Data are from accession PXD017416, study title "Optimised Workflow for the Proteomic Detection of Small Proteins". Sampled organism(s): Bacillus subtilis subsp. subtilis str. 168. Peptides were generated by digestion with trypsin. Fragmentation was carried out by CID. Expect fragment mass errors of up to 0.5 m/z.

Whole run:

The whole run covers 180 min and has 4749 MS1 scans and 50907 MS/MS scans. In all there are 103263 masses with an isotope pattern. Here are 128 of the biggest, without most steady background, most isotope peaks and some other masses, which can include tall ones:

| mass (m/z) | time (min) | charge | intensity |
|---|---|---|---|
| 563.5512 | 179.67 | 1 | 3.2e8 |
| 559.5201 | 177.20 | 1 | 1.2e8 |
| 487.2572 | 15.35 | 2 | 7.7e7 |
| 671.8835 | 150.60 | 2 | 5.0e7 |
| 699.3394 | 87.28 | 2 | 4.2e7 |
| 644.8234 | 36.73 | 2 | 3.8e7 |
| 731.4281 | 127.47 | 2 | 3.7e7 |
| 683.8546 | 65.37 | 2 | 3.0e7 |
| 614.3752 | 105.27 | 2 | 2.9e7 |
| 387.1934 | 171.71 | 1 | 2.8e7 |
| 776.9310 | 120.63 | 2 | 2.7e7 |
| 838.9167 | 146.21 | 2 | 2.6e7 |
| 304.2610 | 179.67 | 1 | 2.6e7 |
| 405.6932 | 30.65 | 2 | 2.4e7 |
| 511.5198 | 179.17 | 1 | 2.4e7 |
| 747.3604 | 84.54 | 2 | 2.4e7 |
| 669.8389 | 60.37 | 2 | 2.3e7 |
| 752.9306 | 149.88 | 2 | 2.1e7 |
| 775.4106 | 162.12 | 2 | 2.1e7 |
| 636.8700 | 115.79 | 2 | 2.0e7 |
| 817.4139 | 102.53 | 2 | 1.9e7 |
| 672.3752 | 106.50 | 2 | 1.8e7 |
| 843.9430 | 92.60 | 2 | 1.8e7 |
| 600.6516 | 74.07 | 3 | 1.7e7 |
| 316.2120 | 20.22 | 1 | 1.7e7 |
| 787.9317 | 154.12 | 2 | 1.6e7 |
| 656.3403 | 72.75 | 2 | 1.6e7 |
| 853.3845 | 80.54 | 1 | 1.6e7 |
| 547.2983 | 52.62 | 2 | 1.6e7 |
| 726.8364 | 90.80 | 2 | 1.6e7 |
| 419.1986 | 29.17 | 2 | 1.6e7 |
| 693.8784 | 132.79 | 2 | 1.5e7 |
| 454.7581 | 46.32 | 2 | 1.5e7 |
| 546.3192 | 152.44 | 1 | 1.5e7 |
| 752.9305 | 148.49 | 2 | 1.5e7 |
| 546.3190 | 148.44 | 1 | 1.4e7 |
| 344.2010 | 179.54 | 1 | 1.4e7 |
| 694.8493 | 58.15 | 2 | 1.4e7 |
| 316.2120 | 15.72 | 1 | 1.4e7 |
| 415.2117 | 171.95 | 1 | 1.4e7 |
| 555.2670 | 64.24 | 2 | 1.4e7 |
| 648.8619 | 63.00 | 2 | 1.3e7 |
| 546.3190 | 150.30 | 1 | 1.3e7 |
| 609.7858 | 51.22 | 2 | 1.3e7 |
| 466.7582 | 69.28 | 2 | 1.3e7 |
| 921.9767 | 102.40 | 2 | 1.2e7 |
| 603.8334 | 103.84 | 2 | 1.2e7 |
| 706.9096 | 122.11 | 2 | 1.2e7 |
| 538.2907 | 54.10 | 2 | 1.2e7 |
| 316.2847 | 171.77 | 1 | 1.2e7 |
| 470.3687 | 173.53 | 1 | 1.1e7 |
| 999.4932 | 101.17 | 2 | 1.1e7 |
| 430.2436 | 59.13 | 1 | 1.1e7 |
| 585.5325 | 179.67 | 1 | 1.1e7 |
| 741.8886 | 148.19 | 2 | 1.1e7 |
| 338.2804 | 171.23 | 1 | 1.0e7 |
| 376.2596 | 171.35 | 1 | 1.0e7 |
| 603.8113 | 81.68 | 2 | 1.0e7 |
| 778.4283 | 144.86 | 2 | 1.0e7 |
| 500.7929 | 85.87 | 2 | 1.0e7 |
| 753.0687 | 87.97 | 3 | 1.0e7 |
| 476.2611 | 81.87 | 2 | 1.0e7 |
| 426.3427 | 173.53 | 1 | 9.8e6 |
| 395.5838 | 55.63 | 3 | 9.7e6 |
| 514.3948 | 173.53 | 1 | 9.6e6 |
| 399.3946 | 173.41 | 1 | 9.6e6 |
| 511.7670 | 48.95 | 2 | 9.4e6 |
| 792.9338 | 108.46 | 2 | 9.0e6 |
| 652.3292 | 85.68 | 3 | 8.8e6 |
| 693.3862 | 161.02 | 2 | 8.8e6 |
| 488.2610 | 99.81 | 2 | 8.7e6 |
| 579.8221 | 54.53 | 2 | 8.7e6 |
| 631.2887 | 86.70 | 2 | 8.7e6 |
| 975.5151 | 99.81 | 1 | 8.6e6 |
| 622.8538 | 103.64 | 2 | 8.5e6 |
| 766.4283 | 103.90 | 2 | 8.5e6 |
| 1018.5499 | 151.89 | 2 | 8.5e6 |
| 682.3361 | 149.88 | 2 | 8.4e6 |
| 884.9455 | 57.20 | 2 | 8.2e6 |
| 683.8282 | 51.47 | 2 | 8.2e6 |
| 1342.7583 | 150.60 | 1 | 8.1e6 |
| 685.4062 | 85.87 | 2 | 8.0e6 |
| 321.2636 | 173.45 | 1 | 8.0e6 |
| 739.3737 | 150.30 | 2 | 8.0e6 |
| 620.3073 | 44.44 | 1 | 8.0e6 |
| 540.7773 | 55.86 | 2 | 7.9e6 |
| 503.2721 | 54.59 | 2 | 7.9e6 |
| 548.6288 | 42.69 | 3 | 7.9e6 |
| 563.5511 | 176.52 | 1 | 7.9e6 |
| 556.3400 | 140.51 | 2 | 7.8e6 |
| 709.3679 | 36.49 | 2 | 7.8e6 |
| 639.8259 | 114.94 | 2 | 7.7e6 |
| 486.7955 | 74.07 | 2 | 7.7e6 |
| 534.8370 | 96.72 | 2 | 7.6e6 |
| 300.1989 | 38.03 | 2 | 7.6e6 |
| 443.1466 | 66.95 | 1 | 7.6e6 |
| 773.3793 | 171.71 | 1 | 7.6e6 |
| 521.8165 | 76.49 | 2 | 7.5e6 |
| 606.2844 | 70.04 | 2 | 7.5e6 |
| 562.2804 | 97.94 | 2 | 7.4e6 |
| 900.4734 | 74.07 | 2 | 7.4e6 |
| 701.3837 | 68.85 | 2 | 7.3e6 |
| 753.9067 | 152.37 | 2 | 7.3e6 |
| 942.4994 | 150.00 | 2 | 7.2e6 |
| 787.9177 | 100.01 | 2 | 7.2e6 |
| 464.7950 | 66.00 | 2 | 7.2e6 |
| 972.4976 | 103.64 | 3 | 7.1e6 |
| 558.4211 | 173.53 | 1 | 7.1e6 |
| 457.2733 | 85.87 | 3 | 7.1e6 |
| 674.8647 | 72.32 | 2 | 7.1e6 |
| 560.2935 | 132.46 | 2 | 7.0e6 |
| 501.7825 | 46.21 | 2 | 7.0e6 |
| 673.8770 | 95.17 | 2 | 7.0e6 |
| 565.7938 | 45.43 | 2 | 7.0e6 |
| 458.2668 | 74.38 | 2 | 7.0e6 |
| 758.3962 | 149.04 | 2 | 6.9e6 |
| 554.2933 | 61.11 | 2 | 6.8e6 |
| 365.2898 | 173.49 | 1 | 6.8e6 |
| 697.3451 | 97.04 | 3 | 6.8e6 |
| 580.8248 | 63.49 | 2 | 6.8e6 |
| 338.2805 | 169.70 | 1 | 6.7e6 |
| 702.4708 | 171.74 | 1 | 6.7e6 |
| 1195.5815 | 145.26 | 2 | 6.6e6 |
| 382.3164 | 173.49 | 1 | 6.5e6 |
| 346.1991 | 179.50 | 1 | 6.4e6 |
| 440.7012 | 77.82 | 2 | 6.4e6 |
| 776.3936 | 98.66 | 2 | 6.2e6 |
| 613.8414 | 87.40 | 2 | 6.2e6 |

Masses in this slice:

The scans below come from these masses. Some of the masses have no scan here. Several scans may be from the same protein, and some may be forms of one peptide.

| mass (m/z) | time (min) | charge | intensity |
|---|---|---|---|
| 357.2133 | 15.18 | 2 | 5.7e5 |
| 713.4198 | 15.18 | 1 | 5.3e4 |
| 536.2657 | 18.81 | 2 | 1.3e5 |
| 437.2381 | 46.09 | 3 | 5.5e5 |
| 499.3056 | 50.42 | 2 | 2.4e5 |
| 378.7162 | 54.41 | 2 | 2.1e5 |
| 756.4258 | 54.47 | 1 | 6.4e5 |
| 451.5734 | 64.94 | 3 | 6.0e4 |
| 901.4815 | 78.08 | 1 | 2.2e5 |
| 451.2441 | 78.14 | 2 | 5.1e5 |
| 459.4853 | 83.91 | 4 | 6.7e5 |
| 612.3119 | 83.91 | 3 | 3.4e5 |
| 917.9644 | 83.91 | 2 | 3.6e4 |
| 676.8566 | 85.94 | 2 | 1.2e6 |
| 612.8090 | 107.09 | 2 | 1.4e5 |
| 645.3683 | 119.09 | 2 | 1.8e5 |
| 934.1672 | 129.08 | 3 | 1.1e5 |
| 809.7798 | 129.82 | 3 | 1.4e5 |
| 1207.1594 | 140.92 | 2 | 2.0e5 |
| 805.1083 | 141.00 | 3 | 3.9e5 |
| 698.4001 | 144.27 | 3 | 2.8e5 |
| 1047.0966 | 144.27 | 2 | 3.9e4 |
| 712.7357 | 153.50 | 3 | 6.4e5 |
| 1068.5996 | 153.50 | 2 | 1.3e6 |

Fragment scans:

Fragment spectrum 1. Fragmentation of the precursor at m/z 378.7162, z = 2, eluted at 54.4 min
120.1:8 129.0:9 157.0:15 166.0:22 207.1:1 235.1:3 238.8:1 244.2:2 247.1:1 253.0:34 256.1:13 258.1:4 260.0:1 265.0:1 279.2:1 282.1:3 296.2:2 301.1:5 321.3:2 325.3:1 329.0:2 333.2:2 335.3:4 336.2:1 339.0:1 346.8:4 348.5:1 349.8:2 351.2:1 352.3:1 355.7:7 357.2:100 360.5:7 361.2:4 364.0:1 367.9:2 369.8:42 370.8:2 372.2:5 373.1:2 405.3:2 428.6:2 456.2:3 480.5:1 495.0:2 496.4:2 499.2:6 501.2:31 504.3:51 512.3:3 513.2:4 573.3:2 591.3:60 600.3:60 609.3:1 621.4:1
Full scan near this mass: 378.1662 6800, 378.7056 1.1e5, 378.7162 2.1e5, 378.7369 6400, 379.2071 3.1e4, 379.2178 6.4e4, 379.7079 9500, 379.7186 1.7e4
Best hit: [Carbamyl]-LVEAGPK (85%) / anything else (15%)
Source protein: NADH dehydrogenase-like protein YjlD (yjlD, P80861)
Assigned peaks:
| m/z | ion |
|---|---|
| 129.0 | a1 or y1-H2O |
| 157.0 | b1 |
| 256.1 | b2 |
| 301.1 | y3 |
| 357.2 | a3 |
| 369.8 | precursor-H2O++ |
| 372.2 | y4 |
| 373.1 | y4 13C |
| 456.2 | b4 |
| 501.2 | y5 |
| 513.2 | b5 |
| 600.3 | y6 |

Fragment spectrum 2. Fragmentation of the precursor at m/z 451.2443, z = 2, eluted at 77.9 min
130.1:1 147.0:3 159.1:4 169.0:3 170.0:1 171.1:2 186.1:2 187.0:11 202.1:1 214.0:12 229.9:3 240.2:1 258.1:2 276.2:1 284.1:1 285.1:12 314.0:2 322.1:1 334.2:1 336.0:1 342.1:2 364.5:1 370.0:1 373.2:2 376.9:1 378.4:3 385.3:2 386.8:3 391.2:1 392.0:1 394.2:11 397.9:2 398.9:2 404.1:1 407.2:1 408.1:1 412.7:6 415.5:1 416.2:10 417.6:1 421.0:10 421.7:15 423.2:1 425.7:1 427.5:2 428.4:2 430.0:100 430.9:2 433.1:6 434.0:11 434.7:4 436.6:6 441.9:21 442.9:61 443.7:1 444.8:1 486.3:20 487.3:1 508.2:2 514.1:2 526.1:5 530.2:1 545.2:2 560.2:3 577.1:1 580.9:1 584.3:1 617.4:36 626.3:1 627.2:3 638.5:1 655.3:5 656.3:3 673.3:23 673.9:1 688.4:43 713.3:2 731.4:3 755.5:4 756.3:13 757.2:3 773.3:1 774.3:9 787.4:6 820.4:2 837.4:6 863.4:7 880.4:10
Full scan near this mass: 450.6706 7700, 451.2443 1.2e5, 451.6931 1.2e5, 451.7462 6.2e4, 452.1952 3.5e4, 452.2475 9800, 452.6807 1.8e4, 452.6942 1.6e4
Best hit: [Carbamyl]-AVAMPLEK (85%) / anything else (15%)
Source protein: NADH dehydrogenase-like protein YjlD (yjlD, P80861)
Assigned peaks:
| m/z | ion |
|---|---|
| 147.0 | y1 |
| 186.1 | a2 |
| 214.0 | b2 |
| 285.1 | b3 |
| 394.2 | y7++ |
| 416.2 | b4 |
| 486.3 | y4 |
| 487.3 | y4 13C |
| 617.4 | y5 |
| 688.4 | y6 |
| 755.5 | b7 |
| 787.4 | y7 |

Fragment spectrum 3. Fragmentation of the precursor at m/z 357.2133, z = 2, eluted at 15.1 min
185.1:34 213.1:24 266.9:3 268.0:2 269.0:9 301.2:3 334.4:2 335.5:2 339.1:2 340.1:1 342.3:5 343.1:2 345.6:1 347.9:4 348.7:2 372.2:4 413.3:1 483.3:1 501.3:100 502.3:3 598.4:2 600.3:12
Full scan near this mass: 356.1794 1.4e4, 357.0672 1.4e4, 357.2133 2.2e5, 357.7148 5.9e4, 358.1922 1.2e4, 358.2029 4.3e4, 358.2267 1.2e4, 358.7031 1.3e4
Against scan 1, this peptide measures about 43.01 Da lighter. The peaks in common include scan 1's y3, y4, y5 and y6. Moved by the same mass: that scan's b2 to 213.1, b4 to 413.3.
Best hit: LVEAGPK (99%)
Source protein: NADH dehydrogenase-like protein YjlD (yjlD, P80861)
Assigned peaks:
| m/z | ion |
|---|---|
| 185.1 | a2 |
| 213.1 | b2 |
| 301.2 | y3 |
| 342.3 | b3 |
| 372.2 | y4 |
| 413.3 | b4 |
| 483.3 | y5-H2O |
| 501.3 | y5 |
| 502.3 | y5 13C |
| 600.3 | y6 |

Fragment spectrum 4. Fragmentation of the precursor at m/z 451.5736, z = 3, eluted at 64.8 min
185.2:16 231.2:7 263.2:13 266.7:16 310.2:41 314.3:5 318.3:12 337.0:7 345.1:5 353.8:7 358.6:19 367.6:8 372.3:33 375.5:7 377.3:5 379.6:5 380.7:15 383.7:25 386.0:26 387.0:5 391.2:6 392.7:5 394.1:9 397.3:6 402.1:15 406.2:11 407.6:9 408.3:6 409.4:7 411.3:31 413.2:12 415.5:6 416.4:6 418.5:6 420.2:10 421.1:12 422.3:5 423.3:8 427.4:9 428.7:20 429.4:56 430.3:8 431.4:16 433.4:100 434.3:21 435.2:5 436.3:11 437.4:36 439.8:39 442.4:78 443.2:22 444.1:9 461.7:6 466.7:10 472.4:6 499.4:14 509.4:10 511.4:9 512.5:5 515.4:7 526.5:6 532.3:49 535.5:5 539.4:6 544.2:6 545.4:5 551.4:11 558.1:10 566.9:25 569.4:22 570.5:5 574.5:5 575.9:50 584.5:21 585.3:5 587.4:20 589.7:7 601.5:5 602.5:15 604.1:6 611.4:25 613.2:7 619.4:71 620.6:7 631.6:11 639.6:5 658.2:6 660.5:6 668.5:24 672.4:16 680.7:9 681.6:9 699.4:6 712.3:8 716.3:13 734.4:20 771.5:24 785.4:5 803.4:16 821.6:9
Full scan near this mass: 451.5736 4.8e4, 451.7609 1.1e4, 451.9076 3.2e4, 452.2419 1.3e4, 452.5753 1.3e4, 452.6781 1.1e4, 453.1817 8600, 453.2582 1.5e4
Best hit: IAEVSSFSVDK[Carbamyl]K (85%) / anything else (15%)
Source protein: NADH dehydrogenase-like protein YjlD (yjlD, P80861)
Assigned peaks:
| m/z | ion |
|---|---|
| 185.2 | b2 |
| 310.2 | y5++ |
| 318.3 | y2 |
| 383.7 | y6++ |
| 411.3 | b8++ |
| 413.2 | b4 |
| 427.4 | y7++ |
| 433.4 | y3 |
| 434.3 | y3 13C |
| 532.3 | y4 |
| 569.4 | b6-H2O |
| 570.5 | b6-H2O 13C |
| 587.4 | b6 |
| 619.4 | y5 |
| 734.4 | b7 |

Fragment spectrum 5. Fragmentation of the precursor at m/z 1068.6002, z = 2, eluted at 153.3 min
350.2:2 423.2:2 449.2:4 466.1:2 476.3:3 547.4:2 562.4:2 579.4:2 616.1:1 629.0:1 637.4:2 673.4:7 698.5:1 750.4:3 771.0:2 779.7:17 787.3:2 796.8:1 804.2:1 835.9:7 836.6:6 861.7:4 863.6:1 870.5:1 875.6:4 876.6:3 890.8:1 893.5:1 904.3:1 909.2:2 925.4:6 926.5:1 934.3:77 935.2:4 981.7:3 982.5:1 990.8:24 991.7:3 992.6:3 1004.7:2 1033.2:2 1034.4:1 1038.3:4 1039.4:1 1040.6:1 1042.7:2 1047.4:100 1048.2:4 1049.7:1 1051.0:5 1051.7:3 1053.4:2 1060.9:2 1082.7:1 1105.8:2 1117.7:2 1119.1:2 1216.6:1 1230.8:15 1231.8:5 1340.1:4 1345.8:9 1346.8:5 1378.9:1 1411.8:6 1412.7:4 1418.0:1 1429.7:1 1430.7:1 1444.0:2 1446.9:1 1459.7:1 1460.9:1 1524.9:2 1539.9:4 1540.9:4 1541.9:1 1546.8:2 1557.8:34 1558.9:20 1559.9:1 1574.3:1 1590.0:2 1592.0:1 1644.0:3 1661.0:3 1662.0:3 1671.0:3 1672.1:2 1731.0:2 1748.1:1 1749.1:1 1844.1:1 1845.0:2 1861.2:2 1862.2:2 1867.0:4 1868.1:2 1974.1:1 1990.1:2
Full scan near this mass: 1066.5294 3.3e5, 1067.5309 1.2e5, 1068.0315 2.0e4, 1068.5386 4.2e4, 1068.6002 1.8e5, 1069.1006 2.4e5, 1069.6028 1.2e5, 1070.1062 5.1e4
Best hit: [Carbamyl]-ILPVLPDDLIERATASLEK (85%) / anything else (15%)
Source protein: NADH dehydrogenase-like protein YjlD (yjlD, P80861)
Assigned peaks:
| m/z | ion |
|---|---|
| 476.3 | y4 |
| 547.4 | y5 |
| 673.4 | y12++ |
| 779.7 | y14++ |
| 875.6 | y8 |
| 876.6 | y8 13C |
| 934.3 | y17++ |
| 981.7 | y18-H2O++ |
| 990.8 | y18++ |
| 1004.7 | y9 |
| 1117.7 | y10 |
| 1230.8 | y11 |
| 1231.8 | y11 13C |
| 1345.8 | y12 |
| 1346.8 | y12 13C |
| 1539.9 | y14-H2O |
| 1540.9 | y14-NH3 |
| 1541.9 | y14-NH3 13C |
| 1557.8 | y14 |
| 1558.9 | y14 13C |
| 1590.0 | b14 |
| 1644.0 | b15-NH3 |
| 1661.0 | b15 |
| 1662.0 | b15 13C |
| 1671.0 | y15 |
| 1672.1 | y15 13C |
| 1861.2 | b17 |
| 1862.2 | b17 13C |
| 1867.0 | y17 |
| 1868.1 | y17 13C |

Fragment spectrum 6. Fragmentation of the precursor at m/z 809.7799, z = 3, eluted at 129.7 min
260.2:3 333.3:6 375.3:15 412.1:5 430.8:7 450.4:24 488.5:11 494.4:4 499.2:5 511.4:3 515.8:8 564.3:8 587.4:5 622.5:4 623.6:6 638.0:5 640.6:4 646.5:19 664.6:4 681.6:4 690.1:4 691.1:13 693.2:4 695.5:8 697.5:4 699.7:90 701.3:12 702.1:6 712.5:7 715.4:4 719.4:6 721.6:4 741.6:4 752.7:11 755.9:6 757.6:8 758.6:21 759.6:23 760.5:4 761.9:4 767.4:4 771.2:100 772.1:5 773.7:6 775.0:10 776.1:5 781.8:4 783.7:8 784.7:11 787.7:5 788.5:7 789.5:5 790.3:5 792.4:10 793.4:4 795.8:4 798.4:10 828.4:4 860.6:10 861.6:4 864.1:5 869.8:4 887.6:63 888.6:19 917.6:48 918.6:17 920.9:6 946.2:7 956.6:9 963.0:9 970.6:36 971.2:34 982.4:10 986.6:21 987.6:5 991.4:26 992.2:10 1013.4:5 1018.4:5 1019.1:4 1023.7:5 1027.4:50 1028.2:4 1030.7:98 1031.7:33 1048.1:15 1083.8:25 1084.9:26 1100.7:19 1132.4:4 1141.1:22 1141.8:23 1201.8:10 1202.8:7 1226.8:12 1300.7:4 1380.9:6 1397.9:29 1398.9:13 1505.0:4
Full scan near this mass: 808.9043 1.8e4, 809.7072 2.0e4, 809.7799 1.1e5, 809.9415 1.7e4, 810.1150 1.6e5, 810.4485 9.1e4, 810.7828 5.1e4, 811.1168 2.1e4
Best hit: [Carbamidomethyl]-RGVEFLTGLPVTNVEGNVIDLK (70%) / anything else (30%)
Source protein: NADH dehydrogenase-like protein YjlD (yjlD, P80861), if the peptide is right
Assigned peaks:
| m/z | ion |
|---|---|
| 260.2 | y2 |
| 375.3 | y3 |
| 430.8 | b7++ |
| 488.5 | y4 |
| 564.3 | b10++ |
| 646.5 | b5 |
| 664.6 | b12++ |
| 699.7 | y13++ |
| 721.6 | b13++ |
| 758.6 | y7 |
| 759.6 | b6 |
| 760.5 | b6 13C |
| 771.2 | b14++ |
| 784.7 | y15++ |
| 860.6 | b7 |
| 861.6 | b7 13C |
| 864.1 | b16++ |
| 887.6 | y8 |
| 888.6 | y8 13C |
| 917.6 | b8 |
| 918.6 | b8 13C |
| 970.6 | b18++ |
| 986.6 | y9 |
| 987.6 | y9 13C |
| 1027.4 | b19++ |
| 1030.7 | b9 |
| 1031.7 | b9 13C |
| 1083.8 | y10-NH3 |
| 1084.9 | b20++ |
| 1100.7 | y10 |
| 1141.1 | b21++ |
| 1201.8 | y11 |
| 1202.8 | y11 13C |
| 1226.8 | b11 |
| 1380.9 | y13-NH3 |
| 1397.9 | y13 |
| 1398.9 | y13 13C |

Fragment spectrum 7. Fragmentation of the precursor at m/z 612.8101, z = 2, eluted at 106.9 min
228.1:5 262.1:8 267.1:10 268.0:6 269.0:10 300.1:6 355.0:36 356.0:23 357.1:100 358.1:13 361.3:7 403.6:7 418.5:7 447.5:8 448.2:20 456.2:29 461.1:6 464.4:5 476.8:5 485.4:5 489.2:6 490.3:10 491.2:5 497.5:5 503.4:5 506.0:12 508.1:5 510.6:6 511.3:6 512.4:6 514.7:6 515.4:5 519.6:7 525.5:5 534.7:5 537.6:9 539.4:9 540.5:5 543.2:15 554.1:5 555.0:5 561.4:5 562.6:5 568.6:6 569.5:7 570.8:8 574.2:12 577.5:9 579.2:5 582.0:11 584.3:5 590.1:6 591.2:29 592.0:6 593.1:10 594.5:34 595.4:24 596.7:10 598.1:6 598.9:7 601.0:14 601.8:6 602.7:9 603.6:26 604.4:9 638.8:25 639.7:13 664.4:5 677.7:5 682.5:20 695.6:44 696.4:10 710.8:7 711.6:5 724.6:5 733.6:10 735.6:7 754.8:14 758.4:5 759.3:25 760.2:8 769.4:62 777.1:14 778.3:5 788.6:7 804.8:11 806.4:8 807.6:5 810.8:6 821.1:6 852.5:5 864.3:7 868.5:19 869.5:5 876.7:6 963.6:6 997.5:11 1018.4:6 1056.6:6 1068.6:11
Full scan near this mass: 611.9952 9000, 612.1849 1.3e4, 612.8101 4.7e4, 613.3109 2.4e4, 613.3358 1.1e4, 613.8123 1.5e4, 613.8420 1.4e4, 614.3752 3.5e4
Best hit: [Carbamyl]-IAEVSSFSVDK (90%)
Source protein: NADH dehydrogenase-like protein YjlD (yjlD, P80861)
Assigned peaks:
| m/z | ion |
|---|---|
| 228.1 | b2 |
| 262.1 | y2 |
| 357.1 | b3 |
| 358.1 | b3 13C |
| 361.3 | y3 |
| 448.2 | y4 |
| 456.2 | b4 |
| 543.2 | b5 |
| 603.6 | precursor-H2O++ |
| 664.4 | y6-H2O |
| 682.5 | y6 |
| 759.3 | b7-H2O |
| 760.2 | b7-H2O 13C |
| 769.4 | y7 |
| 864.3 | b8 |
| 868.5 | y8 |
| 869.5 | y8 13C |
| 963.6 | b9 |
| 997.5 | y9 |
| 1068.6 | y10 |

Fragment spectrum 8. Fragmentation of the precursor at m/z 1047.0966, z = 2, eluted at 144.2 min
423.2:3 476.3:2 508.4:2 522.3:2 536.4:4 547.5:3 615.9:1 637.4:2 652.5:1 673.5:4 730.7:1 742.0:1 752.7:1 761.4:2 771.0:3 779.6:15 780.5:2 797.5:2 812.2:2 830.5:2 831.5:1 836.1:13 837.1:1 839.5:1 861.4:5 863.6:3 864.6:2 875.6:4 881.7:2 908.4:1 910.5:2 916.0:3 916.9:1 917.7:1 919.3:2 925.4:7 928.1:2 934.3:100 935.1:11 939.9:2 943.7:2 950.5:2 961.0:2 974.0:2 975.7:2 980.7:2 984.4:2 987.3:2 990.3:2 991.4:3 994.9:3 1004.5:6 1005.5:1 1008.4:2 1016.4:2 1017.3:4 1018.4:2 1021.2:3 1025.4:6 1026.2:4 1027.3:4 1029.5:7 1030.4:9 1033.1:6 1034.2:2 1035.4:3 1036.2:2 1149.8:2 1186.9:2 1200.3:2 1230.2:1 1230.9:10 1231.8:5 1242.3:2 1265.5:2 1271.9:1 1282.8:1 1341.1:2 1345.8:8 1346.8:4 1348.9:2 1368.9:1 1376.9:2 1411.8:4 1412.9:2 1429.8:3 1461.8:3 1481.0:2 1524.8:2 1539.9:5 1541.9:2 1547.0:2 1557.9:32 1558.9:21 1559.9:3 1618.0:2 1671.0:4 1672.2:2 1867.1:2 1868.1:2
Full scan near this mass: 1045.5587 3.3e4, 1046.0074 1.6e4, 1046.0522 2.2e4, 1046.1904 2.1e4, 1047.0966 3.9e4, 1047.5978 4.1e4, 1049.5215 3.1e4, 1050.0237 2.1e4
Relative to scan 5, the neutral mass is about 43.01 Da lighter. Recurring here: scan 5's y9, y11, y12, y12++, y14, y14++, y15 and y17++. Shifted by that mass: that scan's b15 to 1618.0.
Best hit: ILPVLPDDLIERATASLEK (99%)
Source protein: NADH dehydrogenase-like protein YjlD (yjlD, P80861)
Assigned peaks:
| m/z | ion |
|---|---|
| 423.2 | b4 |
| 476.3 | y4 |
| 536.4 | b5 |
| 547.5 | y5 |
| 673.5 | y12++ |
| 779.6 | y14++ |
| 836.1 | y15++ |
| 863.6 | b8 |
| 864.6 | b8 13C |
| 875.6 | y8 |
| 934.3 | y17++ |
| 1004.5 | y9 |
| 1005.5 | y9 13C |
| 1230.9 | y11 |
| 1231.8 | y11 13C |
| 1345.8 | y12 |
| 1346.8 | y12 13C |
| 1539.9 | y14-H2O |
| 1557.9 | y14 |
| 1558.9 | y14 13C |
| 1618.0 | b15 |
| 1671.0 | y15 |
| 1672.2 | y15 13C |

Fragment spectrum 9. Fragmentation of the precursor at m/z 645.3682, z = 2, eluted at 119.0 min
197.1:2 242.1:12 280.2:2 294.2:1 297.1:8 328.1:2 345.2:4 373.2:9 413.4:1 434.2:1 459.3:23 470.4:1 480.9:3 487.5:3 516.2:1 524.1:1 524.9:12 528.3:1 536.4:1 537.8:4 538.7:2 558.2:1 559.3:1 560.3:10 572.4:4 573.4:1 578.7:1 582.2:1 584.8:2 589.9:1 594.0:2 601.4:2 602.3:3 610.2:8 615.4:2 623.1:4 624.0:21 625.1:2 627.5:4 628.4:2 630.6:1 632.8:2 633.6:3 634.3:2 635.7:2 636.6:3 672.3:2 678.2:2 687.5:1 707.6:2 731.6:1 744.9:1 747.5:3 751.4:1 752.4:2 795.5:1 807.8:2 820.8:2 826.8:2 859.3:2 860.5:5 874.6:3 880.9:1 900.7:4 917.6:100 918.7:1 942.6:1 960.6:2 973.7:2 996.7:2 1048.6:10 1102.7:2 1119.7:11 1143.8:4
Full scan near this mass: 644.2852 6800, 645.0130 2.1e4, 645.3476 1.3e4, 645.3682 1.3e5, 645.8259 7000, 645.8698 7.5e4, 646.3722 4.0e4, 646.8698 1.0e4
Best hit: AVAMPLEK[Carbamyl]LFK (75%) / anything else (25%)
Source protein: NADH dehydrogenase-like protein YjlD (yjlD, P80861), if the peptide is right
Assigned peaks:
| m/z | ion |
|---|---|
| 242.1 | b3 |
| 373.2 | b4 |
| 459.3 | y7++ |
| 524.9 | y8++ |
| 560.3 | y9++ or y4-H2O |
| 636.6 | precursor-H2O++ |
| 900.7 | y7-NH3 |
| 917.6 | y7 |
| 918.7 | y7 13C |
| 1048.6 | y8 |
| 1102.7 | y9-NH3 |
| 1119.7 | y9 |
| 1143.8 | b10 |

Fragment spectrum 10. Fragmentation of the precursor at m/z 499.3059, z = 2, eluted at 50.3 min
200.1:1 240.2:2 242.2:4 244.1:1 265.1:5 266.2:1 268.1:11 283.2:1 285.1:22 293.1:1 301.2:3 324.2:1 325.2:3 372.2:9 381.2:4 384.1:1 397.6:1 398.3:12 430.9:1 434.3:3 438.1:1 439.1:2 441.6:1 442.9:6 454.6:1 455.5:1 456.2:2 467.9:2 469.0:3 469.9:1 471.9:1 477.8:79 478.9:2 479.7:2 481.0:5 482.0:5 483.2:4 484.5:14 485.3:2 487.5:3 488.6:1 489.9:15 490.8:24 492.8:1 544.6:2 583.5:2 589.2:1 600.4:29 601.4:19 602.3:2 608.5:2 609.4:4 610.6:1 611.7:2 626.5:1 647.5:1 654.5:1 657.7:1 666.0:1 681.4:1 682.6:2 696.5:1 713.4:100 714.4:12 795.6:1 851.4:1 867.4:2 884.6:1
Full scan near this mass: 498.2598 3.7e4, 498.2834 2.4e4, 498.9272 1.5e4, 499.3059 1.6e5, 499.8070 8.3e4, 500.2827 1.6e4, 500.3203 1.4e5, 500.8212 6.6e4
Best hit: no confident match

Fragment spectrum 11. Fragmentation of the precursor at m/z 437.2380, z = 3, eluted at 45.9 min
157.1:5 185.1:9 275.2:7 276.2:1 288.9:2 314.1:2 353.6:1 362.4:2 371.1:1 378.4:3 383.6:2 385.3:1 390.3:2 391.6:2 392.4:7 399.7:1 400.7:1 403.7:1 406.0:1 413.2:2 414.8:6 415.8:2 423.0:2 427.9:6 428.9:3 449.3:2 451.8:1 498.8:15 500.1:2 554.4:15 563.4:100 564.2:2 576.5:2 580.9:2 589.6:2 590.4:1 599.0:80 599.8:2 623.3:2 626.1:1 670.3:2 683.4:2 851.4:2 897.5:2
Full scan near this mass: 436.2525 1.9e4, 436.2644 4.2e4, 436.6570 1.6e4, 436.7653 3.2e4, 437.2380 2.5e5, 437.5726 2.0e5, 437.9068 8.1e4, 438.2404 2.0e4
Against scan 4, this peptide measures about 43.01 Da lighter. Recurring here: scan 4's b2. Moved by the same mass: that scan's y2 to 275.2, y5 to 576.5.
Best hit: IAEVSSFSVDKK (99%)
Source protein: NADH dehydrogenase-like protein YjlD (yjlD, P80861)
Assigned peaks:
| m/z | ion |
|---|---|
| 157.1 | a2 |
| 185.1 | b2 |
| 275.2 | y2 |
| 314.1 | b3 |
| 449.3 | y8++ |
| 498.8 | y9++ |
| 554.4 | y10-H2O++ |
| 563.4 | y10++ |
| 576.5 | y5 |
| 599.0 | y11++ |

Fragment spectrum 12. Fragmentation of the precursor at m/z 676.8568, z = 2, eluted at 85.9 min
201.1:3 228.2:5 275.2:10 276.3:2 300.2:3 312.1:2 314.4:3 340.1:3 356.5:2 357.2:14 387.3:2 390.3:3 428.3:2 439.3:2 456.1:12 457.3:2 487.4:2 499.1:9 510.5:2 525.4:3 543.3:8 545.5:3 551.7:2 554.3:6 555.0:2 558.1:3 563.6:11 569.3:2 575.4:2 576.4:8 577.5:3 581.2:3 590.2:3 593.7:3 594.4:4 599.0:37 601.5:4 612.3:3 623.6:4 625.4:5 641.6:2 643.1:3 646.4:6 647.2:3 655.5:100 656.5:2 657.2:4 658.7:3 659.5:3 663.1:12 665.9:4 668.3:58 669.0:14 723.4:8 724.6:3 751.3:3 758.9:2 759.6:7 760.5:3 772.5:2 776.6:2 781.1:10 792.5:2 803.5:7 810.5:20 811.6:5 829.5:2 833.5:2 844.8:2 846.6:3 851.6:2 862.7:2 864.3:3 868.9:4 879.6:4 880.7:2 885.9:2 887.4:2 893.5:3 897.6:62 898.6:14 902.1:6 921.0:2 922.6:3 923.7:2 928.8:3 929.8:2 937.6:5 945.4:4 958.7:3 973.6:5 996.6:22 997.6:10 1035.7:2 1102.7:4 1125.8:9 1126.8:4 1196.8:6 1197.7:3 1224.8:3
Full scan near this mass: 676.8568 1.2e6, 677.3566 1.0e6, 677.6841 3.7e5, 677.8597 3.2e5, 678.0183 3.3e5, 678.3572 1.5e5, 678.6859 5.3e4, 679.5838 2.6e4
Compared with scan 11, the neutral mass is about 43.01 Da heavier. Recurring here: scan 11's y2, y5, y9++, y10++ and y11++. Shifted by that mass: that scan's b2 to 228.2, b3 to 357.2.
Best hit: [Carbamyl]-IAEVSSFSVDKK (85%) / anything else (15%)
Source protein: NADH dehydrogenase-like protein YjlD (yjlD, P80861)
Assigned peaks:
| m/z | ion |
|---|---|
| 228.2 | b2 |
| 275.2 | y2 |
| 357.2 | b3 |
| 390.3 | y3 |
| 456.1 | b4 |
| 457.3 | b4 13C |
| 499.1 | y9++ |
| 525.4 | b5-H2O |
| 543.3 | b5 |
| 563.6 | y10++ |
| 576.4 | y5 |
| 577.5 | y5 13C |
| 599.0 | y11++ |
| 612.3 | b6-H2O |
| 668.3 | precursor-H2O++ |
| 723.4 | y6 |
| 724.6 | y6 13C |
| 792.5 | y7-H2O |
| 810.5 | y7 |
| 811.6 | y7 13C |
| 879.6 | y8-H2O |
| 880.7 | y8-H2O 13C |
| 897.6 | y8 |
| 898.6 | y8 13C |
| 945.4 | b9-H2O |
| 996.6 | y9 |
| 997.6 | y9 13C |
| 1125.8 | y10 |
| 1126.8 | y10 13C |

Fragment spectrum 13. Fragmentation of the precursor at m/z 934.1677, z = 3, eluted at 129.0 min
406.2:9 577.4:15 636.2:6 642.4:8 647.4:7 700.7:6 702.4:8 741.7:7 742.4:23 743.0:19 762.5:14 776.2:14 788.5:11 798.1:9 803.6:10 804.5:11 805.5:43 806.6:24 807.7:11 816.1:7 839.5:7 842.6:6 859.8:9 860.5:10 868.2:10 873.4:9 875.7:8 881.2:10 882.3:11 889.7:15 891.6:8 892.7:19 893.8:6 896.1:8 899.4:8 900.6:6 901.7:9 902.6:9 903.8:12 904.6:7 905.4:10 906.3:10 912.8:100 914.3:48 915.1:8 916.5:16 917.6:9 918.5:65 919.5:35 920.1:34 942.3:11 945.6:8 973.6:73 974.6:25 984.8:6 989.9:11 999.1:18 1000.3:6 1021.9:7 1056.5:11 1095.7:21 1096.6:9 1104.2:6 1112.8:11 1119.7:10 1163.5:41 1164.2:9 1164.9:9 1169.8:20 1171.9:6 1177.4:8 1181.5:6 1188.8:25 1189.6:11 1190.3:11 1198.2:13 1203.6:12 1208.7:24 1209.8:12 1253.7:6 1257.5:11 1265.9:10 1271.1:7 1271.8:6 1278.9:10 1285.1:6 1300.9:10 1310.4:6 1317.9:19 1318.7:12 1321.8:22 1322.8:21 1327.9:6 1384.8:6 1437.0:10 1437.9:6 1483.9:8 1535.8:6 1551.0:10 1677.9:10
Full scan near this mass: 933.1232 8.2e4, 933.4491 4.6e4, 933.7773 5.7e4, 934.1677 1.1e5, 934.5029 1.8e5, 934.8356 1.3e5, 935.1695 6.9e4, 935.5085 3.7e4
Best hit: RGVEFLTGLPVTNVEGNVIDLK[Carbamyl]DGSK (90%)
Source protein: NADH dehydrogenase-like protein YjlD (yjlD, P80861)
Assigned peaks:
| m/z | ion |
|---|---|
| 406.2 | y4 |
| 577.4 | y5 |
| 636.2 | b12++ |
| 702.4 | b6 |
| 742.4 | b14++ |
| 788.5 | y7-NH3 |
| 798.1 | b15-H2O++ |
| 803.6 | b7 |
| 805.5 | y7 |
| 806.6 | y7 13C |
| 842.6 | b8-H2O |
| 860.5 | b8 |
| 892.7 | b17++ |
| 914.3 | y17++ |
| 918.5 | y8 |
| 919.5 | y8 13C |
| 942.3 | b18++ |
| 945.6 | a9 |
| 973.6 | b9 |
| 974.6 | b9 13C |
| 1056.5 | b20++ |
| 1112.8 | b21++ |
| 1169.8 | b11 |
| 1188.8 | y11 |
| 1189.6 | y11 13C |
| 1198.2 | b22++ |
| 1253.7 | b12-NH3 |
| 1317.9 | y12 |
| 1318.7 | y12 13C |
| 1327.9 | b25++ |
| 1384.8 | b13 |
| 1483.9 | b14 |

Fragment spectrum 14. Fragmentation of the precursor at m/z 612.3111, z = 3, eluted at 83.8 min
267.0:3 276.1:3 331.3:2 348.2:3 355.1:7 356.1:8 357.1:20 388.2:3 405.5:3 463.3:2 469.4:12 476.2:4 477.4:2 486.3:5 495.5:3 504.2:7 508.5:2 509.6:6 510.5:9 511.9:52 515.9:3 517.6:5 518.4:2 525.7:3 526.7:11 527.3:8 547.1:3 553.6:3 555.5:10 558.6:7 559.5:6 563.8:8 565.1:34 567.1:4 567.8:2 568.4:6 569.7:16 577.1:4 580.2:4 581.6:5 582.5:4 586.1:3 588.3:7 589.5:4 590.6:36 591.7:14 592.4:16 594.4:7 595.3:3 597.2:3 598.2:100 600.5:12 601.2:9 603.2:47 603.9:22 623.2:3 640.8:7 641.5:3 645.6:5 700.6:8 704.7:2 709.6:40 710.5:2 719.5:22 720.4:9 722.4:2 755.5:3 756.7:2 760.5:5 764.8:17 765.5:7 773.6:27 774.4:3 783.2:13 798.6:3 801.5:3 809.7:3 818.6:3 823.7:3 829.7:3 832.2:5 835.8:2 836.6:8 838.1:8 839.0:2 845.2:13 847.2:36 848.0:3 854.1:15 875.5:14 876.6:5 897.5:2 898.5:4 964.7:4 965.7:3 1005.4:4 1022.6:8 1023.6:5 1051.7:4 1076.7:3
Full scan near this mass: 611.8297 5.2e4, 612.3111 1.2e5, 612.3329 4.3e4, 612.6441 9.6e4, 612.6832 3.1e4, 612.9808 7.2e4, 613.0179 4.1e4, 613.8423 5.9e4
Best hit: [Carbamyl]-VFQHVEDRVREYSK (85%) / anything else (15%)
Source protein: NADH dehydrogenase-like protein YjlD (yjlD, P80861)
Assigned peaks:
| m/z | ion |
|---|---|
| 469.4 | y7++ |
| 526.7 | y4 or y8++ |
| 555.5 | b4 |
| 565.1 | y13+++ |
| 709.6 | y11++ |
| 773.6 | y12++ |
| 845.2 | b13++ |
| 847.2 | y13++ |
| 898.5 | b7 |

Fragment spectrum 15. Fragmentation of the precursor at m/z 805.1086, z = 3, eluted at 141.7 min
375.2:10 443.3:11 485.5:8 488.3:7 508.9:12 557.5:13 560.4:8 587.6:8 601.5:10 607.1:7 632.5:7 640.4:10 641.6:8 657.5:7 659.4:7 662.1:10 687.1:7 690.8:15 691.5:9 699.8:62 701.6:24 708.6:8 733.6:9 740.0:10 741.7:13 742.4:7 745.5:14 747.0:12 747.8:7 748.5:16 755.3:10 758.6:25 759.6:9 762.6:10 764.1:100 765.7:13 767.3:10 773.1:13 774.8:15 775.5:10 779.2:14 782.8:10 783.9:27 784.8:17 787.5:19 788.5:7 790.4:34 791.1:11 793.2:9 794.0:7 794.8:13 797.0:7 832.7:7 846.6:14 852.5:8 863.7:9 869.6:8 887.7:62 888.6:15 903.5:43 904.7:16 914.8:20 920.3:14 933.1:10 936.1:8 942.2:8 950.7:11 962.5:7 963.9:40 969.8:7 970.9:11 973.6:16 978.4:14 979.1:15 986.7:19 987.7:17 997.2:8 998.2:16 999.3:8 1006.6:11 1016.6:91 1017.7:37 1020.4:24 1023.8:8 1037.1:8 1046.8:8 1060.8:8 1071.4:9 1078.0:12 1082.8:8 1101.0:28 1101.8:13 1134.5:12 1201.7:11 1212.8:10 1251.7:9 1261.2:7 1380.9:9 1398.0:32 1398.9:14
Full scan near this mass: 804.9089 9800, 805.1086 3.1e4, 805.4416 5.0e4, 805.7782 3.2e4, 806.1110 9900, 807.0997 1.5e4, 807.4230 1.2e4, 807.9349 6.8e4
Best hit: [Carbamyl]-RGVEFLTGLPVTNVEGNVIDLK (65%) / anything else (35%)
Source protein: NADH dehydrogenase-like protein YjlD (yjlD, P80861), if the peptide is right
Assigned peaks:
| m/z | ion |
|---|---|
| 375.2 | y3 |
| 485.5 | b4 |
| 488.3 | y4 |
| 557.5 | b10++ |
| 587.6 | y5 |
| 601.5 | y11++ |
| 607.1 | b11++ |
| 632.5 | b5 |
| 657.5 | b12++ |
| 699.8 | y13++ |
| 701.6 | y6 |
| 745.5 | b6 |
| 758.6 | y7 |
| 759.6 | y7 13C |
| 764.1 | b14++ |
| 846.6 | b7 |
| 869.6 | y8-H2O |
| 887.7 | y8 |
| 888.6 | y8 13C |
| 903.5 | b8 |
| 904.7 | b8 13C |
| 963.9 | b18++ |
| 986.7 | y9 |
| 1016.6 | b9 |
| 1017.7 | b9 13C |
| 1020.4 | b19++ |
| 1078.0 | b20++ |
| 1082.8 | y10-H2O |
| 1134.5 | b21++ |
| 1201.7 | y11 |
| 1212.8 | b11 |
| 1398.0 | y13 |
| 1398.9 | y13 13C |

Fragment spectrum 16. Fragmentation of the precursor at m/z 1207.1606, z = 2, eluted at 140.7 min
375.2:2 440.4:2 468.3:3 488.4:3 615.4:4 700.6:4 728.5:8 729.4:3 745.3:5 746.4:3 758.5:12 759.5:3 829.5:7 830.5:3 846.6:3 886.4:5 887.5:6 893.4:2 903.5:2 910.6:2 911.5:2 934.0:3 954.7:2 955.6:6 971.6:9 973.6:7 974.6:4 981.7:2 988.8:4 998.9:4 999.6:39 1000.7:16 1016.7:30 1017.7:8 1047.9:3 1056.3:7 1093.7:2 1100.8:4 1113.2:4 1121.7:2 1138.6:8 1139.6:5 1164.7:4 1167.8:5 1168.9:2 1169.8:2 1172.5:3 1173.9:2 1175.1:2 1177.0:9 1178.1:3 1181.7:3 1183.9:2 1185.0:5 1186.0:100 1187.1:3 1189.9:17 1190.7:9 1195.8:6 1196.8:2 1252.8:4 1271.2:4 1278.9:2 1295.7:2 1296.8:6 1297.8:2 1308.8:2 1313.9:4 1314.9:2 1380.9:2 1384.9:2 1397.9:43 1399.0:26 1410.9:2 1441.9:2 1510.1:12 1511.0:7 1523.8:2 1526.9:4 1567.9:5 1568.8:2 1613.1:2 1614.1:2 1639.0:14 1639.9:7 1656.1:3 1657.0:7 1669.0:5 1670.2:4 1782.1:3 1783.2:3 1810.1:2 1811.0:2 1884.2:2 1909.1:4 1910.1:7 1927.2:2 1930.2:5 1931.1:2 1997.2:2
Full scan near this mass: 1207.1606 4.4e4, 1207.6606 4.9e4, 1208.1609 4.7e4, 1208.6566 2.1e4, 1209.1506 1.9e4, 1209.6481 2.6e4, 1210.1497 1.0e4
Best hit: [Carbamyl]-RGVEFLTGLPVTNVEGNVIDLK (75%) / anything else (25%)
Source protein: NADH dehydrogenase-like protein YjlD (yjlD, P80861), if the peptide is right
Assigned peaks:
| m/z | ion |
|---|---|
| 375.2 | y3 |
| 468.3 | b4-NH3 |
| 488.4 | y4 |
| 615.4 | b5-NH3 |
| 728.5 | b6-NH3 |
| 729.4 | b6-NH3 13C |
| 745.3 | b6 |
| 746.4 | b6 13C |
| 758.5 | y7 |
| 759.5 | y7 13C |
| 829.5 | b7-NH3 |
| 830.5 | b7-NH3 13C |
| 846.6 | b7 |
| 886.4 | b8-NH3 |
| 887.5 | y8 |
| 903.5 | b8 |
| 999.6 | b9-NH3 |
| 1000.7 | b9-NH3 13C |
| 1016.7 | b9 |
| 1017.7 | b9 13C |
| 1100.8 | y10 |
| 1195.8 | b11-NH3 |
| 1196.8 | b11-NH3 13C |
| 1295.7 | b12-H2O |
| 1296.8 | b12-NH3 |
| 1297.8 | b12-NH3 13C |
| 1313.9 | b12 |
| 1314.9 | b12 13C |
| 1380.9 | y13-NH3 |
| 1397.9 | y13 |
| 1399.0 | y13 13C |
| 1410.9 | b13-NH3 |
| 1510.1 | b14-NH3 |
| 1526.9 | b14 |
| 1567.9 | y15 |
| 1568.8 | y15 13C |
| 1639.0 | b15-NH3 |
| 1639.9 | b15-NH3 13C |
| 1656.1 | b15 |
| 1669.0 | y16 |
| 1670.2 | y16 13C |
| 1782.1 | y17 |
| 1783.2 | y17 13C |
| 1810.1 | b17-NH3 |
| 1811.0 | b17-NH3 13C |
| 1909.1 | b18-NH3 |

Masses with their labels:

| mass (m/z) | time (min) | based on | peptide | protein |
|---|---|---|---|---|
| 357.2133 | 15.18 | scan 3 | LVEAGPK | yjlD |
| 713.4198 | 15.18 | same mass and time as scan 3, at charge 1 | LVEAGPK | yjlD |
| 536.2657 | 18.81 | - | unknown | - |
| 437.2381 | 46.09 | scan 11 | IAEVSSFSVDKK | yjlD |
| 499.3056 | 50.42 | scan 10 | unknown | - |
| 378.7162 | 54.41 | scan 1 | [Carbamyl]-LVEAGPK | yjlD |
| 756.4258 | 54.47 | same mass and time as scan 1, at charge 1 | [Carbamyl]-LVEAGPK | yjlD |
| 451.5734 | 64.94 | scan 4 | IAEVSSFSVDK[Carbamyl]K | yjlD |
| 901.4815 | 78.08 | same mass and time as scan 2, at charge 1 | [Carbamyl]-AVAMPLEK | yjlD |
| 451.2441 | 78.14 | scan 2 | [Carbamyl]-AVAMPLEK | yjlD |
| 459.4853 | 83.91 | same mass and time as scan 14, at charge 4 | [Carbamyl]-VFQHVEDRVREYSK | yjlD |
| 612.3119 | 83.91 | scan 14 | [Carbamyl]-VFQHVEDRVREYSK | yjlD |
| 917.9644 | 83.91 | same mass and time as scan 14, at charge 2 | [Carbamyl]-VFQHVEDRVREYSK | yjlD |
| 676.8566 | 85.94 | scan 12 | [Carbamyl]-IAEVSSFSVDKK | yjlD |
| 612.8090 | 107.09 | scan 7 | [Carbamyl]-IAEVSSFSVDK | yjlD |
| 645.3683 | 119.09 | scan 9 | AVAMPLEK[Carbamyl]LFK (uncertain) | yjlD, if the peptide is right |
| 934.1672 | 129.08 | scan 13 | RGVEFLTGLPVTNVEGNVIDLK[Carbamyl]DGSK | yjlD |
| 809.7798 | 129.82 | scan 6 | [Carbamidomethyl]-RGVEFLTGLPVTNVEGNVIDLK (uncertain) | yjlD, if the peptide is right |
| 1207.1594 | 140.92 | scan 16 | [Carbamyl]-RGVEFLTGLPVTNVEGNVIDLK (uncertain) | yjlD, if the peptide is right |
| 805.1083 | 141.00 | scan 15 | [Carbamyl]-RGVEFLTGLPVTNVEGNVIDLK (uncertain) | yjlD, if the peptide is right |
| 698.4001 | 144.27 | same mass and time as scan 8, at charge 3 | ILPVLPDDLIERATASLEK | yjlD |
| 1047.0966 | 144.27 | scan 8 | ILPVLPDDLIERATASLEK | yjlD |
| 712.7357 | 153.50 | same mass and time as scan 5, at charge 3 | [Carbamyl]-ILPVLPDDLIERATASLEK | yjlD |
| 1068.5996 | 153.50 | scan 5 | [Carbamyl]-ILPVLPDDLIERATASLEK | yjlD |

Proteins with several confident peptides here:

- Scans 1, 2, 3, 4, 5, 7, 8, 11, 12, 13 and 14: 7 peptides of NADH dehydrogenase-like protein YjlD (yjlD, P80861). These scans cover residues 59-66, 77-88, 135-148 and 195-246 of its 392 residues. Scans 6, 9, 15 and 16 may belong here too.